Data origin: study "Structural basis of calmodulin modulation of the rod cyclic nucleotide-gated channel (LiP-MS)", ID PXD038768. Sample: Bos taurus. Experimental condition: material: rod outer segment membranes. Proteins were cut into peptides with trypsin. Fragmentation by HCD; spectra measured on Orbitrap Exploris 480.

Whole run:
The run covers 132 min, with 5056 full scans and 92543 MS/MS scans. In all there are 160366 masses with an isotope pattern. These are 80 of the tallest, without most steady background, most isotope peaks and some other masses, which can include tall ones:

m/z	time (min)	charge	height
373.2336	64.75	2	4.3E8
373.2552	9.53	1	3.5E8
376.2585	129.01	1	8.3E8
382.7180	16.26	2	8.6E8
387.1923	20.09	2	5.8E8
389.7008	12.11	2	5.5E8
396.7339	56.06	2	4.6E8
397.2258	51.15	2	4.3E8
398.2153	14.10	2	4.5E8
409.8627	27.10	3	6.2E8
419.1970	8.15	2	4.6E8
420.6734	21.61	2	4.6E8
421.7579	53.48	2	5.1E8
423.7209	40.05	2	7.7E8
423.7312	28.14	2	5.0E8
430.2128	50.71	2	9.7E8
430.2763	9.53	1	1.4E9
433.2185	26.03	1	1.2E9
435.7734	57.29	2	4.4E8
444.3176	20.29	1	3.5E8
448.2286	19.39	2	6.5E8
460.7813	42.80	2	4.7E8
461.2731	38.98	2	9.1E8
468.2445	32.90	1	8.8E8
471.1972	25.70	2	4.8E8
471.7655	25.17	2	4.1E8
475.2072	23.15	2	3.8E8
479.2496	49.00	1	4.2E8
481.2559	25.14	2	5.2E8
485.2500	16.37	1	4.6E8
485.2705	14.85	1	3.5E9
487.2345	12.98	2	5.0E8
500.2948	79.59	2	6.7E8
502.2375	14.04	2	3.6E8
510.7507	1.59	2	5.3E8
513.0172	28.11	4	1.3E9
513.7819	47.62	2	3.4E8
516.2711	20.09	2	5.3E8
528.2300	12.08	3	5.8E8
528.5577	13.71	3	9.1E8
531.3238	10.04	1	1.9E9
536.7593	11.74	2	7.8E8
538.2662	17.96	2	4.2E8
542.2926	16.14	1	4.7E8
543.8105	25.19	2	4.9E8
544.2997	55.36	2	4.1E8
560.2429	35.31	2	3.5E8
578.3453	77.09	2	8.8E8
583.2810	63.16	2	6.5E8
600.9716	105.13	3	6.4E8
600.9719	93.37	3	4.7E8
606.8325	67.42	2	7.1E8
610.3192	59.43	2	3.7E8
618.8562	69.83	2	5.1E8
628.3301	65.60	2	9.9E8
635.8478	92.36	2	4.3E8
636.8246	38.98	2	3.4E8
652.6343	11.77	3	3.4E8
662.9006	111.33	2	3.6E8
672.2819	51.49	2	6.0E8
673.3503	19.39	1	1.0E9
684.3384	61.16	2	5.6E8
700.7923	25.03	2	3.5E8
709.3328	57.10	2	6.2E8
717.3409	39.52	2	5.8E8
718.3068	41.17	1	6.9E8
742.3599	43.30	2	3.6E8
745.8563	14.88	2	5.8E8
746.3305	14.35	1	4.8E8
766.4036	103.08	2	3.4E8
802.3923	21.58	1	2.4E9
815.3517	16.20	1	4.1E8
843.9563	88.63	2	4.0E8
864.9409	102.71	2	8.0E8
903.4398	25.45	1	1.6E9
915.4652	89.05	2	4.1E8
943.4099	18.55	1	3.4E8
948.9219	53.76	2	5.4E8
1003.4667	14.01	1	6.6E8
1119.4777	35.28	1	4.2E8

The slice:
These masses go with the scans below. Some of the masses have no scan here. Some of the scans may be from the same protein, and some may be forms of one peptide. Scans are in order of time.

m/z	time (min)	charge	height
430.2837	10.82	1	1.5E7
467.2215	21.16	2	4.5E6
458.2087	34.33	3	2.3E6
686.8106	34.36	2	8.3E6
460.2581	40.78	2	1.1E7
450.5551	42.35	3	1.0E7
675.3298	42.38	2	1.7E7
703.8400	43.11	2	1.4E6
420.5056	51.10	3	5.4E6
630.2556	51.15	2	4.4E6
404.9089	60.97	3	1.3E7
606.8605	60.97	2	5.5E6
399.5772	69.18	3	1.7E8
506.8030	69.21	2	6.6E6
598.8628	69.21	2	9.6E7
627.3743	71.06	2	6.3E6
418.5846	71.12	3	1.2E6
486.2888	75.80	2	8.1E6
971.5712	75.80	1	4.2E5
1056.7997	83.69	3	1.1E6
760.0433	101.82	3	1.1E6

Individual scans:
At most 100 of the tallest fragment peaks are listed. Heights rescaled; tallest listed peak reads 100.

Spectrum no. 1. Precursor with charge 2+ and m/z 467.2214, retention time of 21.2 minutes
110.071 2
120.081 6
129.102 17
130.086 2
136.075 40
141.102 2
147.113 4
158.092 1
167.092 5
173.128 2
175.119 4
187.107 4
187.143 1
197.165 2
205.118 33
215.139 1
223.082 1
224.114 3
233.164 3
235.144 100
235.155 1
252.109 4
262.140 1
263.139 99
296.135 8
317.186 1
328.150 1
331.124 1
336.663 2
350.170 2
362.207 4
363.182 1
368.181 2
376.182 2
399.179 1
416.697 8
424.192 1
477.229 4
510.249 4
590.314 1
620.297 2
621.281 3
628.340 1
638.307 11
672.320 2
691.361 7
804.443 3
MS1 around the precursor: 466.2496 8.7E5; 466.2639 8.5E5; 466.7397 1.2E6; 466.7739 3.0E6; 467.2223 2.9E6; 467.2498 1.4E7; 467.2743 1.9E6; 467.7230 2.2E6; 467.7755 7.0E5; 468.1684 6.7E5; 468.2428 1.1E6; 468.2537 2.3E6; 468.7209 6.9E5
Ion assignments:
175.119 y1 +R
363.182 y3 +MG
510.249 y4 +F
638.307 y5 +Q
416.697 y6(2+) +H(cam)
296.135 b2 +TH(cam)
424.192 b3 +Q
158.092 y1-NH3
621.281 y5-NH3
110.071 H immonium
120.081 F immonium
Sequence: TH(cam)QFMGR
Estimated probability: 0.40
Runners-up: none of these [0.60]
From: Sodium/potassium-transporting ATPase subunit beta-2 (ATP1B2, Q28030), if the peptide is right

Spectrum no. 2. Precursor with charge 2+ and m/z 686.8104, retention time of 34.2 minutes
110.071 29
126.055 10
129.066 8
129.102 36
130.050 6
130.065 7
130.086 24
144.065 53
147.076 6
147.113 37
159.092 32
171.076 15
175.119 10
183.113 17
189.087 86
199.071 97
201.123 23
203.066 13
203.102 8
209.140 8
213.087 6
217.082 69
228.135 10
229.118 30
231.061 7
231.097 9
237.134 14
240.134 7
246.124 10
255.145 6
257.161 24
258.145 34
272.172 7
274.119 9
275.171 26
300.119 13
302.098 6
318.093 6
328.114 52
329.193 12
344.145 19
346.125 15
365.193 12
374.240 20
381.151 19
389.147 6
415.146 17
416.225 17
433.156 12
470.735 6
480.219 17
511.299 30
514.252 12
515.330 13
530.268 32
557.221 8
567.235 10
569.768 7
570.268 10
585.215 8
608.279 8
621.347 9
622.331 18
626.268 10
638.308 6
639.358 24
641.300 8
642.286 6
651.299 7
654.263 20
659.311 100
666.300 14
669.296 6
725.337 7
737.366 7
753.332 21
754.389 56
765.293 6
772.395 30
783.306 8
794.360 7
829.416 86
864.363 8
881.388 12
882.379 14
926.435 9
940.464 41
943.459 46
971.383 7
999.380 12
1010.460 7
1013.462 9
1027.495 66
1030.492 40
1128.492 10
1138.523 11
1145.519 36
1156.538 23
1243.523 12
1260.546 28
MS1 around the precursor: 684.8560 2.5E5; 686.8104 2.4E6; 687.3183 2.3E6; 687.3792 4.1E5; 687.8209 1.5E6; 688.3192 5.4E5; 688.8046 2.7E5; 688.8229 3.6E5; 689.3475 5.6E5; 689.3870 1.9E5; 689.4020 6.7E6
Ion assignments:
147.113 y1 +K
275.171 y2 +Q
374.240 y3 +V
511.299 y4 +H
639.358 y5 +Q
754.389 y6 +D
940.464 y7 +W
470.735 y7(2+)
1027.495 y8 +S
514.252 y8(2+)
1156.538 y9 +E
217.082 b2 +DT
346.125 b3 +E
433.156 b4 +S
999.380 b8
129.102 y1-H2O
130.086 y1-NH3
257.161 y2-H2O
258.145 y2-NH3
622.331 y5-NH3
1010.460 y8-NH3
1138.523 y9-H2O
569.768 y9-H2O(2+)
199.071 b2-H2O
328.114 b3-H2O
415.146 b4-H2O
189.087 a2
971.383 a8
203.102 internal TE-CO
209.140 internal HV-CO
213.087 internal TE-H2O
228.135 internal VQ
231.097 internal TE
237.134 internal HV
246.124 internal SW-CO
274.119 internal SW
365.193 internal QHV
381.151 internal DQH
389.147 internal SWD
480.219 internal DQHV
567.235 internal WDQH
110.071 H immonium
159.092 W immonium
570.268 y9-H2O(2+) 13C
Sequence: DTESWDQHVQK
Estimated probability: 0.99
From: Sodium/potassium-transporting ATPase subunit beta-2 (ATP1B2, Q28030)

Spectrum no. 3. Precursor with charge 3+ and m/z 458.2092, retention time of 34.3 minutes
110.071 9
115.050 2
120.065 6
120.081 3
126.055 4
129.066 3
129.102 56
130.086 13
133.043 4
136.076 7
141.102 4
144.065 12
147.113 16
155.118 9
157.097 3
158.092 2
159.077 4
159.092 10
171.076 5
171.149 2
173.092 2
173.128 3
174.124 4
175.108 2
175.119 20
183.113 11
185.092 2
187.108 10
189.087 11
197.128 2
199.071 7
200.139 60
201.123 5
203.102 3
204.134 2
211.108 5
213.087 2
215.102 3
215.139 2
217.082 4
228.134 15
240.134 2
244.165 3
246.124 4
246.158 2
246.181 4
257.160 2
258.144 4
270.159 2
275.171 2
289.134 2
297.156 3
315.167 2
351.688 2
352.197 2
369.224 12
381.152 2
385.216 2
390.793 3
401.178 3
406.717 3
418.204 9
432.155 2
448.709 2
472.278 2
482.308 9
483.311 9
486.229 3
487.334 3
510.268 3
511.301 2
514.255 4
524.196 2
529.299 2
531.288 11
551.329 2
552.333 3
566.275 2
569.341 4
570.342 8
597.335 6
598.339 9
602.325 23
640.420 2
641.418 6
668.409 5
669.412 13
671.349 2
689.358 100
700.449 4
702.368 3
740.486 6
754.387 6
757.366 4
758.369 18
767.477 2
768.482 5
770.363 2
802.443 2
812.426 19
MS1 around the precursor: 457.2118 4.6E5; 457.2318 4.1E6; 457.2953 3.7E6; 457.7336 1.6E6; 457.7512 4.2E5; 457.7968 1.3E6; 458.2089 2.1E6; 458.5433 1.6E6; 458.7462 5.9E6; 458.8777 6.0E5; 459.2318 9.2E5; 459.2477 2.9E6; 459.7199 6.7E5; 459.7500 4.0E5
Same neutral mass as scan 2, in a different charge state and at about the same time. The peaks in common include that scan's b2, y1, y2, y4, y6 and y8(2+).
Ion assignments:
147.113 y1 +K
275.171 y2 +Q
511.301 y4 +HV
754.387 y6 +DQ
514.255 y8(2+) +SW
217.082 b2 +DT
129.102 y1-H2O
130.086 y1-NH3
257.160 y2-H2O
258.144 y2-NH3
199.071 b2-H2O
189.087 a2
110.071 H immonium
159.092 W immonium
Sequence: DTESWDQHVQK
Estimated probability: 0.90
From: Sodium/potassium-transporting ATPase subunit beta-2 (ATP1B2, Q28030)

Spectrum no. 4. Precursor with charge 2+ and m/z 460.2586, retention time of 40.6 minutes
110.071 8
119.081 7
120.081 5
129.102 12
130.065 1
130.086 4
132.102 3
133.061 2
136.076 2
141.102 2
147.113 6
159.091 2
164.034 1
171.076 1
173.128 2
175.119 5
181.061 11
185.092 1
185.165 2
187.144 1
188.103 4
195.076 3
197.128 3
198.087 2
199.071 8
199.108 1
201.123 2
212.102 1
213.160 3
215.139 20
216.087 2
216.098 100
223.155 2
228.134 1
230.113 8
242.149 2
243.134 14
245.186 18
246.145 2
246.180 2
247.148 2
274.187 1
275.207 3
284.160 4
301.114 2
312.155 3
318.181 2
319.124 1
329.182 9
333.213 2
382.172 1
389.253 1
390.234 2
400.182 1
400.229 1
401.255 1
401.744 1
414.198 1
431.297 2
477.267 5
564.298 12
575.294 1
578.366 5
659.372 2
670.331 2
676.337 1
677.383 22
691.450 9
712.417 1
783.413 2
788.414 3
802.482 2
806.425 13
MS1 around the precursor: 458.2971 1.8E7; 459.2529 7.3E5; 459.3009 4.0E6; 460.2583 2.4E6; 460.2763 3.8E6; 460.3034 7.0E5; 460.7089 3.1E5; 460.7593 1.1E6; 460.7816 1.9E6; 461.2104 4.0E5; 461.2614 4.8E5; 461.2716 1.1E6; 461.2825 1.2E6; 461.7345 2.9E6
Ion assignments:
147.113 y1 +K
275.207 y2 +K
390.234 y3 +D
477.267 y4 +S
564.298 y5 +S
677.383 y6 +L
243.134 b2 +EI
129.102 y1-H2O
130.086 y1-NH3
659.372 y6-H2O
215.139 a2
Sequence: EILSSDKK
Estimated probability: 0.75
Runners-up: IELSSDKK [0.20]
From: Coiled-coil domain containing 14 (CCDC14, A0AAA9TZV5), if the peptide is right

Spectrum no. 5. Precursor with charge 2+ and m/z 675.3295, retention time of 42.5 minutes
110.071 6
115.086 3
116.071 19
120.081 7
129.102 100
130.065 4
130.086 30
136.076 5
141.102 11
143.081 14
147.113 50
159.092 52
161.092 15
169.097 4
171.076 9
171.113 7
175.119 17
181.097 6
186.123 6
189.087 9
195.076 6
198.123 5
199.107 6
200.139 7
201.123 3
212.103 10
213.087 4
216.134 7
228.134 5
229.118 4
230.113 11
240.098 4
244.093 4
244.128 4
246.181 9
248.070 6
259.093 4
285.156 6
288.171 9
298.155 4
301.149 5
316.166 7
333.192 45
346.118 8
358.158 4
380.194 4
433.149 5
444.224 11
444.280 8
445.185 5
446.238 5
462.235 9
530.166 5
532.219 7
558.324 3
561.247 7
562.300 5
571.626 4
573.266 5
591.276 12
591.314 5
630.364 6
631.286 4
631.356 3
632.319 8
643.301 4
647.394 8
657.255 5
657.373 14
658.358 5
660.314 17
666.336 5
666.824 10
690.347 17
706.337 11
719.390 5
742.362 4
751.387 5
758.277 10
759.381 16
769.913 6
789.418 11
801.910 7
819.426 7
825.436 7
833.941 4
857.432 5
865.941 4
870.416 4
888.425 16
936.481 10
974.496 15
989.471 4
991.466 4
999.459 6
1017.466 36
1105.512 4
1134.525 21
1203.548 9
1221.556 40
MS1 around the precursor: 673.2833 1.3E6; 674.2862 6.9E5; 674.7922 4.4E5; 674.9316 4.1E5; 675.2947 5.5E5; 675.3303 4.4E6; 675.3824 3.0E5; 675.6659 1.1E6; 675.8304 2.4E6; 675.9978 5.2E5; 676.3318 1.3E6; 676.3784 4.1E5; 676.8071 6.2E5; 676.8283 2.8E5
Ion assignments:
147.113 y1 +K
333.192 y2 +W
462.235 y3 +E
591.276 y4 +E
690.347 y5 +V
789.418 y6 +V
974.496 y8 +GQ
1134.525 y9 +C(cam)
1221.556 y10 +S
216.134 b2 +KS
561.247 b5 +C(cam)GQ
660.314 b6 +V
759.381 b7 +V
380.194 b7(2+)
888.425 b8 +E
1017.466 b9 +E
1203.548 b10 +W
129.102 y1-H2O
130.086 y1-NH3
316.166 y2-NH3
444.224 y3-H2O
573.266 y4-H2O
198.123 b2-H2O
199.107 b2-NH3
358.158 b3-H2O
742.362 b7-NH3
870.416 b8-H2O
999.459 b9-H2O
632.319 a6
989.471 a9
200.139 internal QV-CO
201.123 internal VE-CO
228.134 internal QV
229.118 internal VE
248.070 internal SC(cam)
259.093 internal EE
285.156 internal GQV
346.118 internal C(cam)GQ
433.149 internal SC(cam)GQ
445.185 internal C(cam)GQV
159.092 W immonium
Sequence: KSC(cam)GQVVEEWK
Estimated probability: 0.99
From: Sodium/potassium-transporting ATPase subunit beta-2 (ATP1B2, Q28030)

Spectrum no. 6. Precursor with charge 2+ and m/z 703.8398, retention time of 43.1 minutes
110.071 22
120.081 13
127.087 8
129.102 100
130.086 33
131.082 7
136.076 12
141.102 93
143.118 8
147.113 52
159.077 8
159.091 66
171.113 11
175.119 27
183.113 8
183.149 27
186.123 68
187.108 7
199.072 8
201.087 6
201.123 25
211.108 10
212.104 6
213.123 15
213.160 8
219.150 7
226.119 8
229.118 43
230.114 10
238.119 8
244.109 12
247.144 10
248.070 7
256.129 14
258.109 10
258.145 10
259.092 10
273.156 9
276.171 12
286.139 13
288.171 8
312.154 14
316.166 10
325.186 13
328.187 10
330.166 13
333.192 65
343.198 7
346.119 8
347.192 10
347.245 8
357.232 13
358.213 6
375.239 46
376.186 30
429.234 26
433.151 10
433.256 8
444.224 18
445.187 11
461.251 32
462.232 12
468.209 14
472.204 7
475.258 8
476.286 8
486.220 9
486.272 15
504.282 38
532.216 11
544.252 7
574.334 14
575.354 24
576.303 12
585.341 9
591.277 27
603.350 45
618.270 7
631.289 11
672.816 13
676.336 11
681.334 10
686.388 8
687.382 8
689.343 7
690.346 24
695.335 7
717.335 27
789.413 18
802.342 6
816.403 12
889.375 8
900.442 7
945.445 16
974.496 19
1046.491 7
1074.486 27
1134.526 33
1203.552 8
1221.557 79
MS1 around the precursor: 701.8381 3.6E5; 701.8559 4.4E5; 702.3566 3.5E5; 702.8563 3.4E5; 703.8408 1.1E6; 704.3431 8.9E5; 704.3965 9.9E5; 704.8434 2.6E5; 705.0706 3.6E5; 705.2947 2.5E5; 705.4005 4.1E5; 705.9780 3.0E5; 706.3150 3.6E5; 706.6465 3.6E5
Against scan 5, this peptide measures about 57.02 Da heavier. Recurring here: scan 5's y2, y3, y4, y5, y6, y8, y9 and y10. Shifted by that mass: scan 5's b2 to 273.156, b5 to 618.270, b6 to 717.335, b7 to 816.403, b8 to 945.445.
Ion assignments:
147.113 y1 +K
333.192 y2 +W
462.232 y3 +E
591.277 y4 +E
690.346 y5 +V
789.413 y6 +V
974.496 y8 +GQ
1134.526 y9 +C(cam)
1221.557 y10 +S
186.123 b1 +(cam)-K
273.156 b2 +S
618.270 b5 +C(cam)GQ
717.335 b6 +V
816.403 b7 +V
945.445 b8 +E
1074.486 b9 +E
129.102 y1-H2O
130.086 y1-NH3
316.166 y2-NH3
444.224 y3-H2O
900.442 y7-NH3
1203.552 y10-H2O
256.129 b2-NH3
689.343 a6
1046.491 a9
328.187 internal VVE
346.119 internal C(cam)GQ
433.151 internal SC(cam)GQ
445.187 internal C(cam)GQV
159.091 W immonium
Sequence: (cam)-KSC(cam)GQVVEEWK
Estimated probability: 0.60
Runners-up: K(cam)SC(cam)GQVVEEWK [0.30]
From: Sodium/potassium-transporting ATPase subunit beta-2 (ATP1B2, Q28030)

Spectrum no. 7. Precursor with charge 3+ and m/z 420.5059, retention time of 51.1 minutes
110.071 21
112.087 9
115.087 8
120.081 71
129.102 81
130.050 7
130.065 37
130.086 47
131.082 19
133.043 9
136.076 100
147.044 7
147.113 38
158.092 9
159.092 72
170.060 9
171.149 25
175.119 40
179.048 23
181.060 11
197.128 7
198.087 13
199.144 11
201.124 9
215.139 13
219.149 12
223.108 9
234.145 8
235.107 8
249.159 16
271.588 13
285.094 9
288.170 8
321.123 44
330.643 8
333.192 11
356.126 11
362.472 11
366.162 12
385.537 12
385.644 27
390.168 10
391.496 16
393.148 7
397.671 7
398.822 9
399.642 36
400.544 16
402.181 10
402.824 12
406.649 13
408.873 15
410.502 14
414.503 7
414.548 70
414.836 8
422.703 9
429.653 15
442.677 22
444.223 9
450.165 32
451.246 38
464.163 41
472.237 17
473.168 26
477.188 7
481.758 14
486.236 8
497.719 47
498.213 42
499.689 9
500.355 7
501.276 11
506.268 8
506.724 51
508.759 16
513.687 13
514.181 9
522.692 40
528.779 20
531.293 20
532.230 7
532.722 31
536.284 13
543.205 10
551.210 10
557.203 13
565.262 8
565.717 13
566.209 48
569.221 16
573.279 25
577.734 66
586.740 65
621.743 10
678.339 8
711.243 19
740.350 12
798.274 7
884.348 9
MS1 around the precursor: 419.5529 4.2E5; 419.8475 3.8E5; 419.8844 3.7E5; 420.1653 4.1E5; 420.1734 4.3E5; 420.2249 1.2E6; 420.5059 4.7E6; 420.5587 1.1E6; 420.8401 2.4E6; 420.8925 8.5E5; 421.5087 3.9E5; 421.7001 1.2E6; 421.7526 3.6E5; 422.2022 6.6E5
Relative to scan 5, this peptide measures about 90.15 Da lighter. The peaks in common include scan 5's y1 and y2. Moved by the same mass: that scan's b8 to 798.274 (b7 here).
Ion assignments:
147.113 y1 +K
333.192 y2 +W
506.724 y8(2+)
586.740 y9(2+) +C(cam)
391.496 y9(3+)
798.274 b7
129.102 y1-H2O
130.086 y1-NH3
444.223 y3-H2O
223.108 y3-NH3(2+)
497.719 y8-H2O(2+)
498.213 y8-NH3(2+)
577.734 y9-H2O(2+)
414.503 prec-H2O(3+)
133.043 C(cam) immonium
159.092 W immonium
414.836 prec-H2O(3+) 13C
Sequence: SC(cam)GQVVEEWK, carrying a calcium ion in place of two protons (+37.947 Da) at an undetermined site
Estimated probability: 0.90
From: Sodium/potassium-transporting ATPase subunit beta-2 (ATP1B2, Q28030)

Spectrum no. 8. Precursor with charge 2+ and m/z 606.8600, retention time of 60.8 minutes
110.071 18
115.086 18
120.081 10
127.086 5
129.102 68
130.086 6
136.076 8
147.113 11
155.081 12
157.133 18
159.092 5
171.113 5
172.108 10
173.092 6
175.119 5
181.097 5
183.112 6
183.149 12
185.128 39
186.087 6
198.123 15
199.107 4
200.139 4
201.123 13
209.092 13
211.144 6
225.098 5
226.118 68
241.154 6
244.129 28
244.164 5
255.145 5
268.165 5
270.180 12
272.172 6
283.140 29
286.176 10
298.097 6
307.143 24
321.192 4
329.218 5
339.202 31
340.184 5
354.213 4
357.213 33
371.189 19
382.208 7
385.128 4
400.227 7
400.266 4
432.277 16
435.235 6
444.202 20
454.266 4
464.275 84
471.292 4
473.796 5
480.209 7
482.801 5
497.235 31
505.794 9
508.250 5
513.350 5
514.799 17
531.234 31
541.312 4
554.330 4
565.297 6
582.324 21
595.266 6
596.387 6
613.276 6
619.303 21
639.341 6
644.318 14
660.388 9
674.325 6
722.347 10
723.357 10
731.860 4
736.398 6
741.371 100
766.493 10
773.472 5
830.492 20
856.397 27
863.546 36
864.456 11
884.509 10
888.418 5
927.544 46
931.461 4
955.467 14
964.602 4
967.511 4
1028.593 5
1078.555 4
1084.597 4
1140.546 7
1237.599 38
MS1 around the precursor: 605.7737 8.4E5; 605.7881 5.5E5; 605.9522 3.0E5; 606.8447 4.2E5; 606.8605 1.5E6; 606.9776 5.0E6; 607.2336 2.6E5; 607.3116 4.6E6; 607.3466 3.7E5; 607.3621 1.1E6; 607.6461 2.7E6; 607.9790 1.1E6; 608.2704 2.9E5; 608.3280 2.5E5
Ion assignments:
147.113 y1 +K
244.164 y2 +P
400.266 y3 +R
513.350 y4 +I
660.388 y5 +M(ox)
773.472 y6 +L
830.492 y7 +G
927.544 y8 +P
464.275 y8(2+)
1028.593 y9 +T
514.799 y9(2+)
185.128 b2 +LA
286.176 b3 +T
129.102 y1-H2O
130.086 y1-NH3
596.387 y5-CH4SO
766.493 y7-CH4SO
863.546 y8-CH4SO
432.277 y8-CH4SO(2+)
482.801 y9-CH4SO(2+)
505.794 y9-H2O(2+)
541.312 y10-H2O(2+)
268.165 b3-H2O
157.133 a2
Sequence: LATPGLM(ox)IRPK
Estimated probability: 0.99
From: Sodium/potassium-transporting ATPase subunit beta-2 (ATP1B2, Q28030)

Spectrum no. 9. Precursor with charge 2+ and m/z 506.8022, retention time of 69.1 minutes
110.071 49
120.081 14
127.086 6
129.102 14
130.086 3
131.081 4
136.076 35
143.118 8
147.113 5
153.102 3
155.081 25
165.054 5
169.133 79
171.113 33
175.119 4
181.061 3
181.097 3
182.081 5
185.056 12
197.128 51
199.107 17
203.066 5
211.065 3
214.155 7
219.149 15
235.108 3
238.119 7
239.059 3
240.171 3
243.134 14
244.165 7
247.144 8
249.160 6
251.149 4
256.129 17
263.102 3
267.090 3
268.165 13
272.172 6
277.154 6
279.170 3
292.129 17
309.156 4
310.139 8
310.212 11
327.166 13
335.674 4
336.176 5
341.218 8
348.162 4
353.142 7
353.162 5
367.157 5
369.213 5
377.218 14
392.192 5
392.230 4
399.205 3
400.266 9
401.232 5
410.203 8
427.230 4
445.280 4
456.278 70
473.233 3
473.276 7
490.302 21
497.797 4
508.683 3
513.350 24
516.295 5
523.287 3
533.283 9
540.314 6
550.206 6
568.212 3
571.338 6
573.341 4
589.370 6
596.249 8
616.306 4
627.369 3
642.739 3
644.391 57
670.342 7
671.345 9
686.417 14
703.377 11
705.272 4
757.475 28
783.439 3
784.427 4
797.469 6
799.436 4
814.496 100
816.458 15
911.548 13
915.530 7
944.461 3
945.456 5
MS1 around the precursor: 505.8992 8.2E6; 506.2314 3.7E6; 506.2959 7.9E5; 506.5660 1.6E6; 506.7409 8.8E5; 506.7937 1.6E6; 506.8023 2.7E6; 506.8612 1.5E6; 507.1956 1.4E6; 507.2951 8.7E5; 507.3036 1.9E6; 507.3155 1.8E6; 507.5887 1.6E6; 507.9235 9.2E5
Compared with scan 8, the neutral mass is about 200.12 Da lighter. Shared peaks include that scan's y1, y2, y3 and y4.
Ion assignments:
147.113 y1 +K
244.165 y2 +P
400.266 y3 +R
513.350 y4 +I
644.391 y5 +M
757.475 y6 +L
814.496 y7 +G
911.548 y8 +P
456.278 y8(2+)
199.107 b2 +TP
256.129 b3 +G
369.213 b4 +L
129.102 y1-H2O
130.086 y1-NH3
627.369 y5-NH3
797.469 y7-NH3
181.097 b2-H2O
238.119 b3-H2O
171.113 a2
341.218 a4
497.797 prec-H2O(2+)
268.165 internal PGL
399.205 internal PGLM
401.232 internal MIR
Sequence: TPGLMIRPK
Estimated probability: 0.99
From: Sodium/potassium-transporting ATPase subunit beta-2 (ATP1B2, Q28030)

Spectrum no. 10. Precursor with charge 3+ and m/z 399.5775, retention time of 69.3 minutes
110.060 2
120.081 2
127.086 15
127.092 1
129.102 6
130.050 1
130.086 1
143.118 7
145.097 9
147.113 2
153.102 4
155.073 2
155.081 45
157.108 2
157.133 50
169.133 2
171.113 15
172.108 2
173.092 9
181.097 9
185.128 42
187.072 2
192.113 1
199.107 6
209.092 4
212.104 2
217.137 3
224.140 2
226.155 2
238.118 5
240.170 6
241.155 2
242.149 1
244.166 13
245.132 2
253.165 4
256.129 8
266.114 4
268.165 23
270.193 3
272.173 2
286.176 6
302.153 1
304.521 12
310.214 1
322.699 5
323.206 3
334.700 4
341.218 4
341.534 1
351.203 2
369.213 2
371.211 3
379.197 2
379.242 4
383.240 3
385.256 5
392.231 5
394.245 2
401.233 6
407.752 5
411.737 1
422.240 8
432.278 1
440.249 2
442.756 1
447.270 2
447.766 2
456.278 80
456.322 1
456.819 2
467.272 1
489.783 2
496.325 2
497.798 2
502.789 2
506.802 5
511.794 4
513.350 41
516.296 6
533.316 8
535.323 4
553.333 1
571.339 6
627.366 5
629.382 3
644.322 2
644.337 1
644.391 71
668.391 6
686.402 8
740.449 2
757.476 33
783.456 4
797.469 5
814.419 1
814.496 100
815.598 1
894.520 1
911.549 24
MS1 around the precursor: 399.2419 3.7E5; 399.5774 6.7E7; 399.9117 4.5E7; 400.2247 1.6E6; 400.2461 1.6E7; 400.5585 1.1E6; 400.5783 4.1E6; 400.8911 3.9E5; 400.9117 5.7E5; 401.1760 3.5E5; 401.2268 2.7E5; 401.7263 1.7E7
Compared with scan 8, this peptide measures about 15.99 Da lighter. Recurring here: scan 8's b2, b3, y1, y2 and y4. Shifted by that mass, divided by the ion's charge: scan 8's y5 to 644.391, y6 to 757.476, y7 to 814.496, y8 to 911.549, y8(2+) to 456.278.
Ion assignments:
147.113 y1 +K
244.166 y2 +P
513.350 y4 +IR
644.391 y5 +M
322.699 y5(2+)
757.476 y6 +L
379.242 y6(2+)
814.496 y7 +G
407.752 y7(2+)
911.549 y8 +P
456.278 y8(2+)
304.521 y8(3+)
506.802 y9(2+) +T
185.128 b2 +LA
286.176 b3 +T
440.249 b5 +PG
553.333 b6 +L
129.102 y1-H2O
130.086 y1-NH3
226.155 y2-H2O
383.240 y3-NH3
496.325 y4-NH3
627.366 y5-NH3
740.449 y6-NH3
894.520 y8-NH3
447.766 y8-NH3(2+)
497.798 y9-H2O(2+)
533.316 y10-H2O(2+)
268.165 b3-H2O
422.240 b5-H2O
535.323 b6-H2O
157.133 a2
127.086 internal PG-CO
143.118 internal GL-CO
145.097 internal AT-CO
155.081 internal PG
171.113 internal GL
173.092 internal AT
181.097 internal TP-H2O
199.107 internal TP
217.137 internal LM-CO
238.118 internal TPG-H2O
245.132 internal LM
256.129 internal TPG
270.193 internal IR
302.153 internal GLM
369.213 internal TPGL
401.233 internal MIR
668.391 internal PGLMIR
Sequence: LATPGLMIRPK
Estimated probability: 0.99
From: Sodium/potassium-transporting ATPase subunit beta-2 (ATP1B2, Q28030)

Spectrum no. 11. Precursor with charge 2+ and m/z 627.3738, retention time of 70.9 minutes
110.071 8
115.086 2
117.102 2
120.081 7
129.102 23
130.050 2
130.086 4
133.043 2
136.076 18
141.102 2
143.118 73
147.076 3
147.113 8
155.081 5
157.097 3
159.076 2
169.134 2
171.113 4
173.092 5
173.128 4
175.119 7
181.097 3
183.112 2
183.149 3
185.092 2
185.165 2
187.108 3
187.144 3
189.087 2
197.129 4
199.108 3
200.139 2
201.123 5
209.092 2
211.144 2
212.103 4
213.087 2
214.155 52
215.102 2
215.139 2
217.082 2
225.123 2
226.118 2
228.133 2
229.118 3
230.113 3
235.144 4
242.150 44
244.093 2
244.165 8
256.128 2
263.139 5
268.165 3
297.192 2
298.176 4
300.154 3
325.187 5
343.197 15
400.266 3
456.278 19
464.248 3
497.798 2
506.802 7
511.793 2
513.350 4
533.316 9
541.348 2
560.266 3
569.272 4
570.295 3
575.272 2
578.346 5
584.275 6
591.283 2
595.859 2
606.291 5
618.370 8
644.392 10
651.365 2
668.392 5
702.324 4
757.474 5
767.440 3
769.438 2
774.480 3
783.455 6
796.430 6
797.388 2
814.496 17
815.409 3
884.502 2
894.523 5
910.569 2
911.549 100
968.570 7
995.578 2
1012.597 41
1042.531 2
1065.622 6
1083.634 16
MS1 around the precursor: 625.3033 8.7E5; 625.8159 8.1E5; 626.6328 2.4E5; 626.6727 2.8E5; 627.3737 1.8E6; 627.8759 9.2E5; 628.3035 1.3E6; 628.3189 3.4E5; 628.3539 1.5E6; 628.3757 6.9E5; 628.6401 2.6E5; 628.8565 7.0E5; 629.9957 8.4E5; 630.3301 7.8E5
Against scan 10, this peptide measures about 57.02 Da heavier. The peaks in common include that scan's y2, y4, y5, y6, y7, y8, y8(2+) and y9(2+). Shifted by that mass: that scan's b2 to 242.150, b3 to 343.197.
Ion assignments:
147.113 y1 +K
244.165 y2 +P
400.266 y3 +R
513.350 y4 +I
644.392 y5 +M
757.474 y6 +L
814.496 y7 +G
911.549 y8 +P
456.278 y8(2+)
1012.597 y9 +T
506.802 y9(2+)
1083.634 y10 +A
171.113 b1 +(cam)-L
242.150 b2 +A
343.197 b3 +T
129.102 y1-H2O
130.086 y1-NH3
894.523 y8-NH3
995.578 y9-NH3
497.798 y9-H2O(2+)
1065.622 y10-H2O
533.316 y10-H2O(2+)
325.187 b3-H2O
143.118 a1
214.155 a2
618.370 prec-H2O(2+)
155.081 internal PG
173.092 internal AT
181.097 internal TP-H2O
199.108 internal TP
256.128 internal TPG
268.165 internal PGL
668.392 internal PGLMIR
Sequence: (cam)-LATPGLMIRPK
Estimated probability: 0.70
Runners-up: none of these [0.30]
From: Sodium/potassium-transporting ATPase subunit beta-2 (ATP1B2, Q28030), if the peptide is right

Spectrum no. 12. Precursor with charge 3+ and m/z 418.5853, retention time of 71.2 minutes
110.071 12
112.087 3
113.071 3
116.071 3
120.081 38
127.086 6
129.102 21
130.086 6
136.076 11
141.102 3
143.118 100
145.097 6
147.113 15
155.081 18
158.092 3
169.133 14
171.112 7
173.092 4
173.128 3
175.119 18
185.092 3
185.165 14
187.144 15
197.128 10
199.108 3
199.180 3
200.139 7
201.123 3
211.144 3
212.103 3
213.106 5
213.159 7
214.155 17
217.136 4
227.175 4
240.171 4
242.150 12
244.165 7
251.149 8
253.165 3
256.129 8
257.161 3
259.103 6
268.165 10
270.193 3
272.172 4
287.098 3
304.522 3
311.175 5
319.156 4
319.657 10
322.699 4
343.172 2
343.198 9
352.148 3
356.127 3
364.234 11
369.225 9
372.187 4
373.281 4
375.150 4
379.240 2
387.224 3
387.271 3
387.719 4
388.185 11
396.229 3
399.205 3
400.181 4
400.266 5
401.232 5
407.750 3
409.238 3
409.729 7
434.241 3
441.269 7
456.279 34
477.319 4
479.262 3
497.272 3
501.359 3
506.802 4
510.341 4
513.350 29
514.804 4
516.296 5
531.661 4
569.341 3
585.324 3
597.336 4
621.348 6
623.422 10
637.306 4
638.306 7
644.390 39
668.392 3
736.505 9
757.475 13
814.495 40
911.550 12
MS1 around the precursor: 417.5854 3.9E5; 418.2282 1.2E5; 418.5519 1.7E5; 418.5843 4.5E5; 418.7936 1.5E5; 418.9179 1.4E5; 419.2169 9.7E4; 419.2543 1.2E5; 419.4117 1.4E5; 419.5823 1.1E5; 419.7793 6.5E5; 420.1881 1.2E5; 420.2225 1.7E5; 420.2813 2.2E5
Compared with scan 10, the neutral mass is about 57.02 Da heavier. The peaks in common include that scan's y6, y6(2+), y7, y7(2+), y8, y8(2+), y8(3+) and y9(2+). Moved by the same mass: scan 10's b2 to 242.150, b3 to 343.198, b5 to 497.272.
Ion assignments:
147.113 y1 +K
244.165 y2 +P
400.266 y3 +R
513.350 y4 +I
644.390 y5 +M
322.699 y5(2+)
757.475 y6 +L
379.240 y6(2+)
814.495 y7 +G
407.750 y7(2+)
911.550 y8 +P
456.279 y8(2+)
304.522 y8(3+)
506.802 y9(2+) +T
171.112 b1 +(cam)-L
242.150 b2 +A
343.198 b3 +T
497.272 b5 +PG
129.102 y1-H2O
130.086 y1-NH3
479.262 b5-H2O
143.118 a1
214.155 a2
127.086 internal PG-CO
145.097 internal AT-CO
155.081 internal PG
173.092 internal AT
199.108 internal TP
256.129 internal TPG
268.165 internal PGL
270.193 internal IR
399.205 internal PGLM
401.232 internal MIR
668.392 internal PGLMIR
112.087 R-NH3 immonium
Sequence: (cam)-LATPGLMIRPK
Estimated probability: 0.85
Runners-up: none of these [0.15]
From: Sodium/potassium-transporting ATPase subunit beta-2 (ATP1B2, Q28030)

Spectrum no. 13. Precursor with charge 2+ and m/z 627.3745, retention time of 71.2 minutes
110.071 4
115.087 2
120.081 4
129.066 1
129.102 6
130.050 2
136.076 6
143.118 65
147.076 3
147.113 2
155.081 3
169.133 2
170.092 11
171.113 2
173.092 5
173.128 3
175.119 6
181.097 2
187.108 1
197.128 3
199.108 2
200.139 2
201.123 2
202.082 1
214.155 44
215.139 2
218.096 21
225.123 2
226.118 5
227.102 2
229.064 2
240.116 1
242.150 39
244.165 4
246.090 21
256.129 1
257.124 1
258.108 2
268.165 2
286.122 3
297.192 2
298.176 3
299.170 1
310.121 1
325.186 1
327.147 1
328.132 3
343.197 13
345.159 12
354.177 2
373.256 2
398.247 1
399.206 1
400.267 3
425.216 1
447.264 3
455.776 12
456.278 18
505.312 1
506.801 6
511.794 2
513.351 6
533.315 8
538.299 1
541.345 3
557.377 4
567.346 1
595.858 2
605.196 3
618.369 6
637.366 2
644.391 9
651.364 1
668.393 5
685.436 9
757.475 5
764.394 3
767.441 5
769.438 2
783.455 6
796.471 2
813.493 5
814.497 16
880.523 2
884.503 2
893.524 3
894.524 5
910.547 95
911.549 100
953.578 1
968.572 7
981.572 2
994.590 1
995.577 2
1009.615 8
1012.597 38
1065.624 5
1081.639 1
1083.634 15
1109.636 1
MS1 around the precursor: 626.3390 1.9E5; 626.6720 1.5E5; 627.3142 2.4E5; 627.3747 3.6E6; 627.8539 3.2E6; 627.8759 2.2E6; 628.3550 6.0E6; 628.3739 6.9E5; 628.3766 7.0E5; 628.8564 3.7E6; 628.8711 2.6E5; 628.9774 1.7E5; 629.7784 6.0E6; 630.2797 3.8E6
The same neutral mass as scan 12, in a different charge state and at about the same time. Shared peaks include scan 12's y3, y4, y5, y6, y7, y8, y8(2+) and y9(2+).
Ion assignments:
147.113 y1 +K
244.165 y2 +P
400.267 y3 +R
513.351 y4 +I
644.391 y5 +M
757.475 y6 +L
814.497 y7 +G
911.549 y8 +P
456.278 y8(2+)
1012.597 y9 +T
506.801 y9(2+)
1083.634 y10 +A
171.113 b1 +(cam)-L
242.150 b2 +A
343.197 b3 +T
129.102 y1-H2O
894.524 y8-NH3
994.590 y9-H2O
995.577 y9-NH3
1065.624 y10-H2O
533.315 y10-H2O(2+)
325.186 b3-H2O
143.118 a1
214.155 a2
618.369 prec-H2O(2+)
155.081 internal PG
173.092 internal AT
181.097 internal TP-H2O
199.108 internal TP
256.129 internal TPG
268.165 internal PGL
399.206 internal PGLM
668.393 internal PGLMIR
Sequence: (cam)-LATPGLMIRPK
Estimated probability: 0.60
Runners-up: none of these [0.40]
From: Sodium/potassium-transporting ATPase subunit beta-2 (ATP1B2, Q28030), if the peptide is right

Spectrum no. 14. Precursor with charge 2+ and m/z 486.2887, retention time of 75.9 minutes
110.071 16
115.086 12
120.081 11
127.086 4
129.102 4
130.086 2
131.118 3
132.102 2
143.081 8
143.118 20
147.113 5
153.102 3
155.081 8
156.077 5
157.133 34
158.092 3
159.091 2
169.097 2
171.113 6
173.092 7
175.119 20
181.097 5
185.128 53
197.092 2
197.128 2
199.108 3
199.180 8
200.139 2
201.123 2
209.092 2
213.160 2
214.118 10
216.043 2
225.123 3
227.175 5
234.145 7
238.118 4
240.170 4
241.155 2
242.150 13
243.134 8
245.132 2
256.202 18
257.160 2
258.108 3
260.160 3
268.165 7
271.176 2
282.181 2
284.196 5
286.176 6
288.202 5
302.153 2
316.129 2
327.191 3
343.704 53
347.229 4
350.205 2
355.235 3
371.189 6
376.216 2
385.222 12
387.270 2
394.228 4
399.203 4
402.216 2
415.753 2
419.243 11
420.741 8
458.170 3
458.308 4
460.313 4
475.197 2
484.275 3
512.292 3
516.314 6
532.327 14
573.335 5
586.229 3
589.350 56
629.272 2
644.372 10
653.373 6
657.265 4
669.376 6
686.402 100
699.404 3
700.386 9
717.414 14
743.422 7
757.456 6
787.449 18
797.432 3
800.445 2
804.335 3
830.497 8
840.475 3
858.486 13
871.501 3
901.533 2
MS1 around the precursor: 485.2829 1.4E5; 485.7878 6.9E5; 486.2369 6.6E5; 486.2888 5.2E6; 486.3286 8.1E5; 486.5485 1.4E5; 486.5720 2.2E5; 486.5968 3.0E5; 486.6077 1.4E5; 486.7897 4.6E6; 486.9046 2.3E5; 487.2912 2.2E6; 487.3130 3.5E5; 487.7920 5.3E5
Compared with scan 10, this peptide measures about 225.15 Da lighter. Recurring here: that scan's b2 and b3. Shifted by that mass: scan 10's y4 to 288.202 (y2 here), y5 to 419.243 (y3 here), y6 to 532.327 (y4 here), y7 to 589.350 (y5 here), y8 to 686.402 (y6 here).
Ion assignments:
175.119 y1 +R
288.202 y2 +I
419.243 y3 +M
532.327 y4 +L
589.350 y5 +G
686.402 y6 +P
343.704 y6(2+)
787.449 y7 +T
394.228 y7(2+)
858.486 y8 +A
185.128 b2 +LA
286.176 b3 +T
158.092 y1-NH3
271.176 y2-NH3
402.216 y3-NH3
669.376 y6-NH3
385.222 y7-H2O(2+)
840.475 y8-H2O
420.741 y8-H2O(2+)
268.165 b3-H2O
157.133 a2
127.086 internal PG-CO
143.118 internal GL-CO
155.081 internal PG
171.113 internal GL
173.092 internal AT
181.097 internal TP-H2O
199.108 internal TP
245.132 internal LM
302.153 internal GLM
399.203 internal PGLM
512.292 internal PGLMI
Sequence: LATPGLMIR
Estimated probability: 0.99
From: Sodium/potassium-transporting ATPase subunit beta-2 (ATP1B2, Q28030)

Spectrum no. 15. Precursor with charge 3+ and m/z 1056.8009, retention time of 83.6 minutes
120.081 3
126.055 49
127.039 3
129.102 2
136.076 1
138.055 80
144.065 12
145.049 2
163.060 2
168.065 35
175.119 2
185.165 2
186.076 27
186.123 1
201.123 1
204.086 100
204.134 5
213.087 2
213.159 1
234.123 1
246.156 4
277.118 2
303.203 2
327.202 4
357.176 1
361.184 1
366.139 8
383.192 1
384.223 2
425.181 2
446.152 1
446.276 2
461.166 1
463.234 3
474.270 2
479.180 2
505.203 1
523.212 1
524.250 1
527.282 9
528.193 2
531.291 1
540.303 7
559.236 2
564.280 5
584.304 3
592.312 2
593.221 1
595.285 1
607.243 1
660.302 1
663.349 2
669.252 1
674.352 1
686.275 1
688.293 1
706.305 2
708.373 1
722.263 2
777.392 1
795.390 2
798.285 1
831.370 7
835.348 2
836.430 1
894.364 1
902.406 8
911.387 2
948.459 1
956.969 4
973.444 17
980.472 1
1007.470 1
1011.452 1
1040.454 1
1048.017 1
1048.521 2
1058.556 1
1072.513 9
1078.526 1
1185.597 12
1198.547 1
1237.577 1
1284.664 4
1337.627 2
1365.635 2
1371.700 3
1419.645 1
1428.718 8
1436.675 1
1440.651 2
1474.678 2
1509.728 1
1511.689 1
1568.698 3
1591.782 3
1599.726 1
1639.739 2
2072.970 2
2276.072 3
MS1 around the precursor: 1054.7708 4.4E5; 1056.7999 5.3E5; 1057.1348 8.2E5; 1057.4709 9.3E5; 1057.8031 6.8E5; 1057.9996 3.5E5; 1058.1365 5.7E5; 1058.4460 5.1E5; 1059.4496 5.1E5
Ion assignments:
204.134 y2 +GK
303.203 y3 +V
463.234 y4 +C(cam)
564.280 y5 +T
663.349 y6 +V
777.392 y7 +N
1237.577 y11
1365.635 y13 +GA
1436.675 y14 +A
1599.726 y15 +Y
213.159 b2 +VI
327.202 b3 +N
474.270 b4 +F
708.373 b6 +YA
836.430 b8 +GA
1078.526 b10 +NQ
1509.728 b14
129.102 y1-H2O
186.123 y2-H2O
1419.645 y14-NH3
185.165 a2
446.276 a4
138.055 HexNAc fragment
144.065 HexNAc fragment
168.065 HexNAc-2H2O
186.076 HexNAc-H2O
204.086 HexNAc
366.139 HexHexNAc
528.193 Hex2HexNAc
2072.970 Y0
2276.072 Y1
201.123 internal VT
425.181 internal NFY
120.081 F immonium
136.076 Y immonium
Sequence: VINFYAGANQSMNVTC(cam)VGK with an N-glycan of composition HexNAc3Hex3 (+1095.397 Da) (unlocalised)
Estimated probability: 0.90
From: a variant or close relative of Sodium/potassium-transporting ATPase subunit beta-2 (ATP1B2, Q28030)

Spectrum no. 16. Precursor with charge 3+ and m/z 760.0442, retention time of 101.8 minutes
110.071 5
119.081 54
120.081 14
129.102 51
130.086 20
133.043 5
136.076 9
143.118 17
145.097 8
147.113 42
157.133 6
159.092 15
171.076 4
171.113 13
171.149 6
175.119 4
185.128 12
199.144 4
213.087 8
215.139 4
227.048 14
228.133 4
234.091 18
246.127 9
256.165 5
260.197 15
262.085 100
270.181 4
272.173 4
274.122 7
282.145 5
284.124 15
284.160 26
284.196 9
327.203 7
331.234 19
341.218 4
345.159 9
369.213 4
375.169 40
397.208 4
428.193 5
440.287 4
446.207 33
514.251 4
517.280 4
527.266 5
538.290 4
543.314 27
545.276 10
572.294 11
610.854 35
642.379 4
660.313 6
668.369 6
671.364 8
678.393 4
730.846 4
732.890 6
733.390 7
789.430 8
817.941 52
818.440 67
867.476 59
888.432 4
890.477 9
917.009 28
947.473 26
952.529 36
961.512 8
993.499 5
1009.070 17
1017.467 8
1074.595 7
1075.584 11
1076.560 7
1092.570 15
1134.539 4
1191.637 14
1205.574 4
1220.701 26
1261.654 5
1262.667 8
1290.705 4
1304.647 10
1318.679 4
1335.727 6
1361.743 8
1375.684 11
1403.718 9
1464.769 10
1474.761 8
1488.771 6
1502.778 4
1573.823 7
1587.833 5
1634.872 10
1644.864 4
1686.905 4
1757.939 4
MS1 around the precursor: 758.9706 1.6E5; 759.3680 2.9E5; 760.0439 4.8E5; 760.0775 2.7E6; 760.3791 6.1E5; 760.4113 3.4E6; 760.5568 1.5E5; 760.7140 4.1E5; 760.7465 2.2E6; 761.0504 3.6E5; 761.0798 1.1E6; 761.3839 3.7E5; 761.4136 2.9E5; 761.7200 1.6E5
Relative to scan 5, this peptide measures about 928.47 Da heavier. Shared peaks include scan 5's b6, b8 and b9. Shifted by that mass: scan 5's y1 to 1075.584 (y8 here), y2 to 1261.654 (y9 here).
Ion assignments:
175.119 y1 +R
272.173 y2 +P
572.294 y4 +WN
671.364 y5 +V
818.440 y6 +F
947.473 y7 +E
1075.584 y8 +K
538.290 y8(2+)
1261.654 y9 +W
660.313 b6
888.432 b8 +VE
1017.467 b9 +E
730.846 b12(2+) +WKE
120.081 F immonium
133.043 C(cam) immonium
159.092 W immonium
Sequence: KSC(cam)GQVVEEWKEFVWNPR
Estimated probability: 0.90
From: Sodium/potassium-transporting ATPase subunit beta-2 (ATP1B2, Q28030)

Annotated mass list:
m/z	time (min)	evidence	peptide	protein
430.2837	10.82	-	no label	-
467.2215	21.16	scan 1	TH(cam)QFMGR (only a guess)	ATP1B2, if the peptide is right
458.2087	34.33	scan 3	DTESWDQHVQK	ATP1B2
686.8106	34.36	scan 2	DTESWDQHVQK	ATP1B2
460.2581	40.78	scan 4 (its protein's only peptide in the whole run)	EILSSDKK (uncertain)	CCDC14, if the peptide is right (rests on one peptide)
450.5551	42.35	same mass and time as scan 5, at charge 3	KSC(cam)GQVVEEWK	ATP1B2
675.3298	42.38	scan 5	KSC(cam)GQVVEEWK	ATP1B2
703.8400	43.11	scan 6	(cam)-KSC(cam)GQVVEEWK (site uncertain)	ATP1B2
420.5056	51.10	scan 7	SC(cam)GQVVEEWK + a calcium ion in place of two protons (+37.947 Da) (site open)	ATP1B2
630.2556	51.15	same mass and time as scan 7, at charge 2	SC(cam)GQVVEEWK with a calcium ion in place of two protons (+37.947 Da) (unlocalised)	ATP1B2
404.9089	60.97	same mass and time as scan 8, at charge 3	LATPGLM(ox)IRPK	ATP1B2
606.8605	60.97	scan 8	LATPGLM(ox)IRPK	ATP1B2
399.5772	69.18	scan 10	LATPGLMIRPK	ATP1B2
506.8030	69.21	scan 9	TPGLMIRPK	ATP1B2
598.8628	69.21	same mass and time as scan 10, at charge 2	LATPGLMIRPK	ATP1B2
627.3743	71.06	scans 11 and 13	(cam)-LATPGLMIRPK (uncertain)	ATP1B2, if the peptide is right
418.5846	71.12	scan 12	(cam)-LATPGLMIRPK	ATP1B2
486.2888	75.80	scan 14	LATPGLMIR	ATP1B2
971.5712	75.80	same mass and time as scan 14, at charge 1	LATPGLMIR	ATP1B2
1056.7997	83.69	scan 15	VINFYAGANQSMNVTC(cam)VGK plus an N-glycan of composition HexNAc3Hex3 (+1095.397 Da), site not determined	a variant or close relative of ATP1B2
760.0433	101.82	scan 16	KSC(cam)GQVVEEWKEFVWNPR	ATP1B2

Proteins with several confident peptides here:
- Scans 2, 3, 5, 6, 7, 8, 9, 10, 12, 14, 15 and 16: 8 peptides of Sodium/potassium-transporting ATPase subunit beta-2 (ATP1B2, Q28030) or of its close relatives. Scans 1, 11 and 13 may belong here too.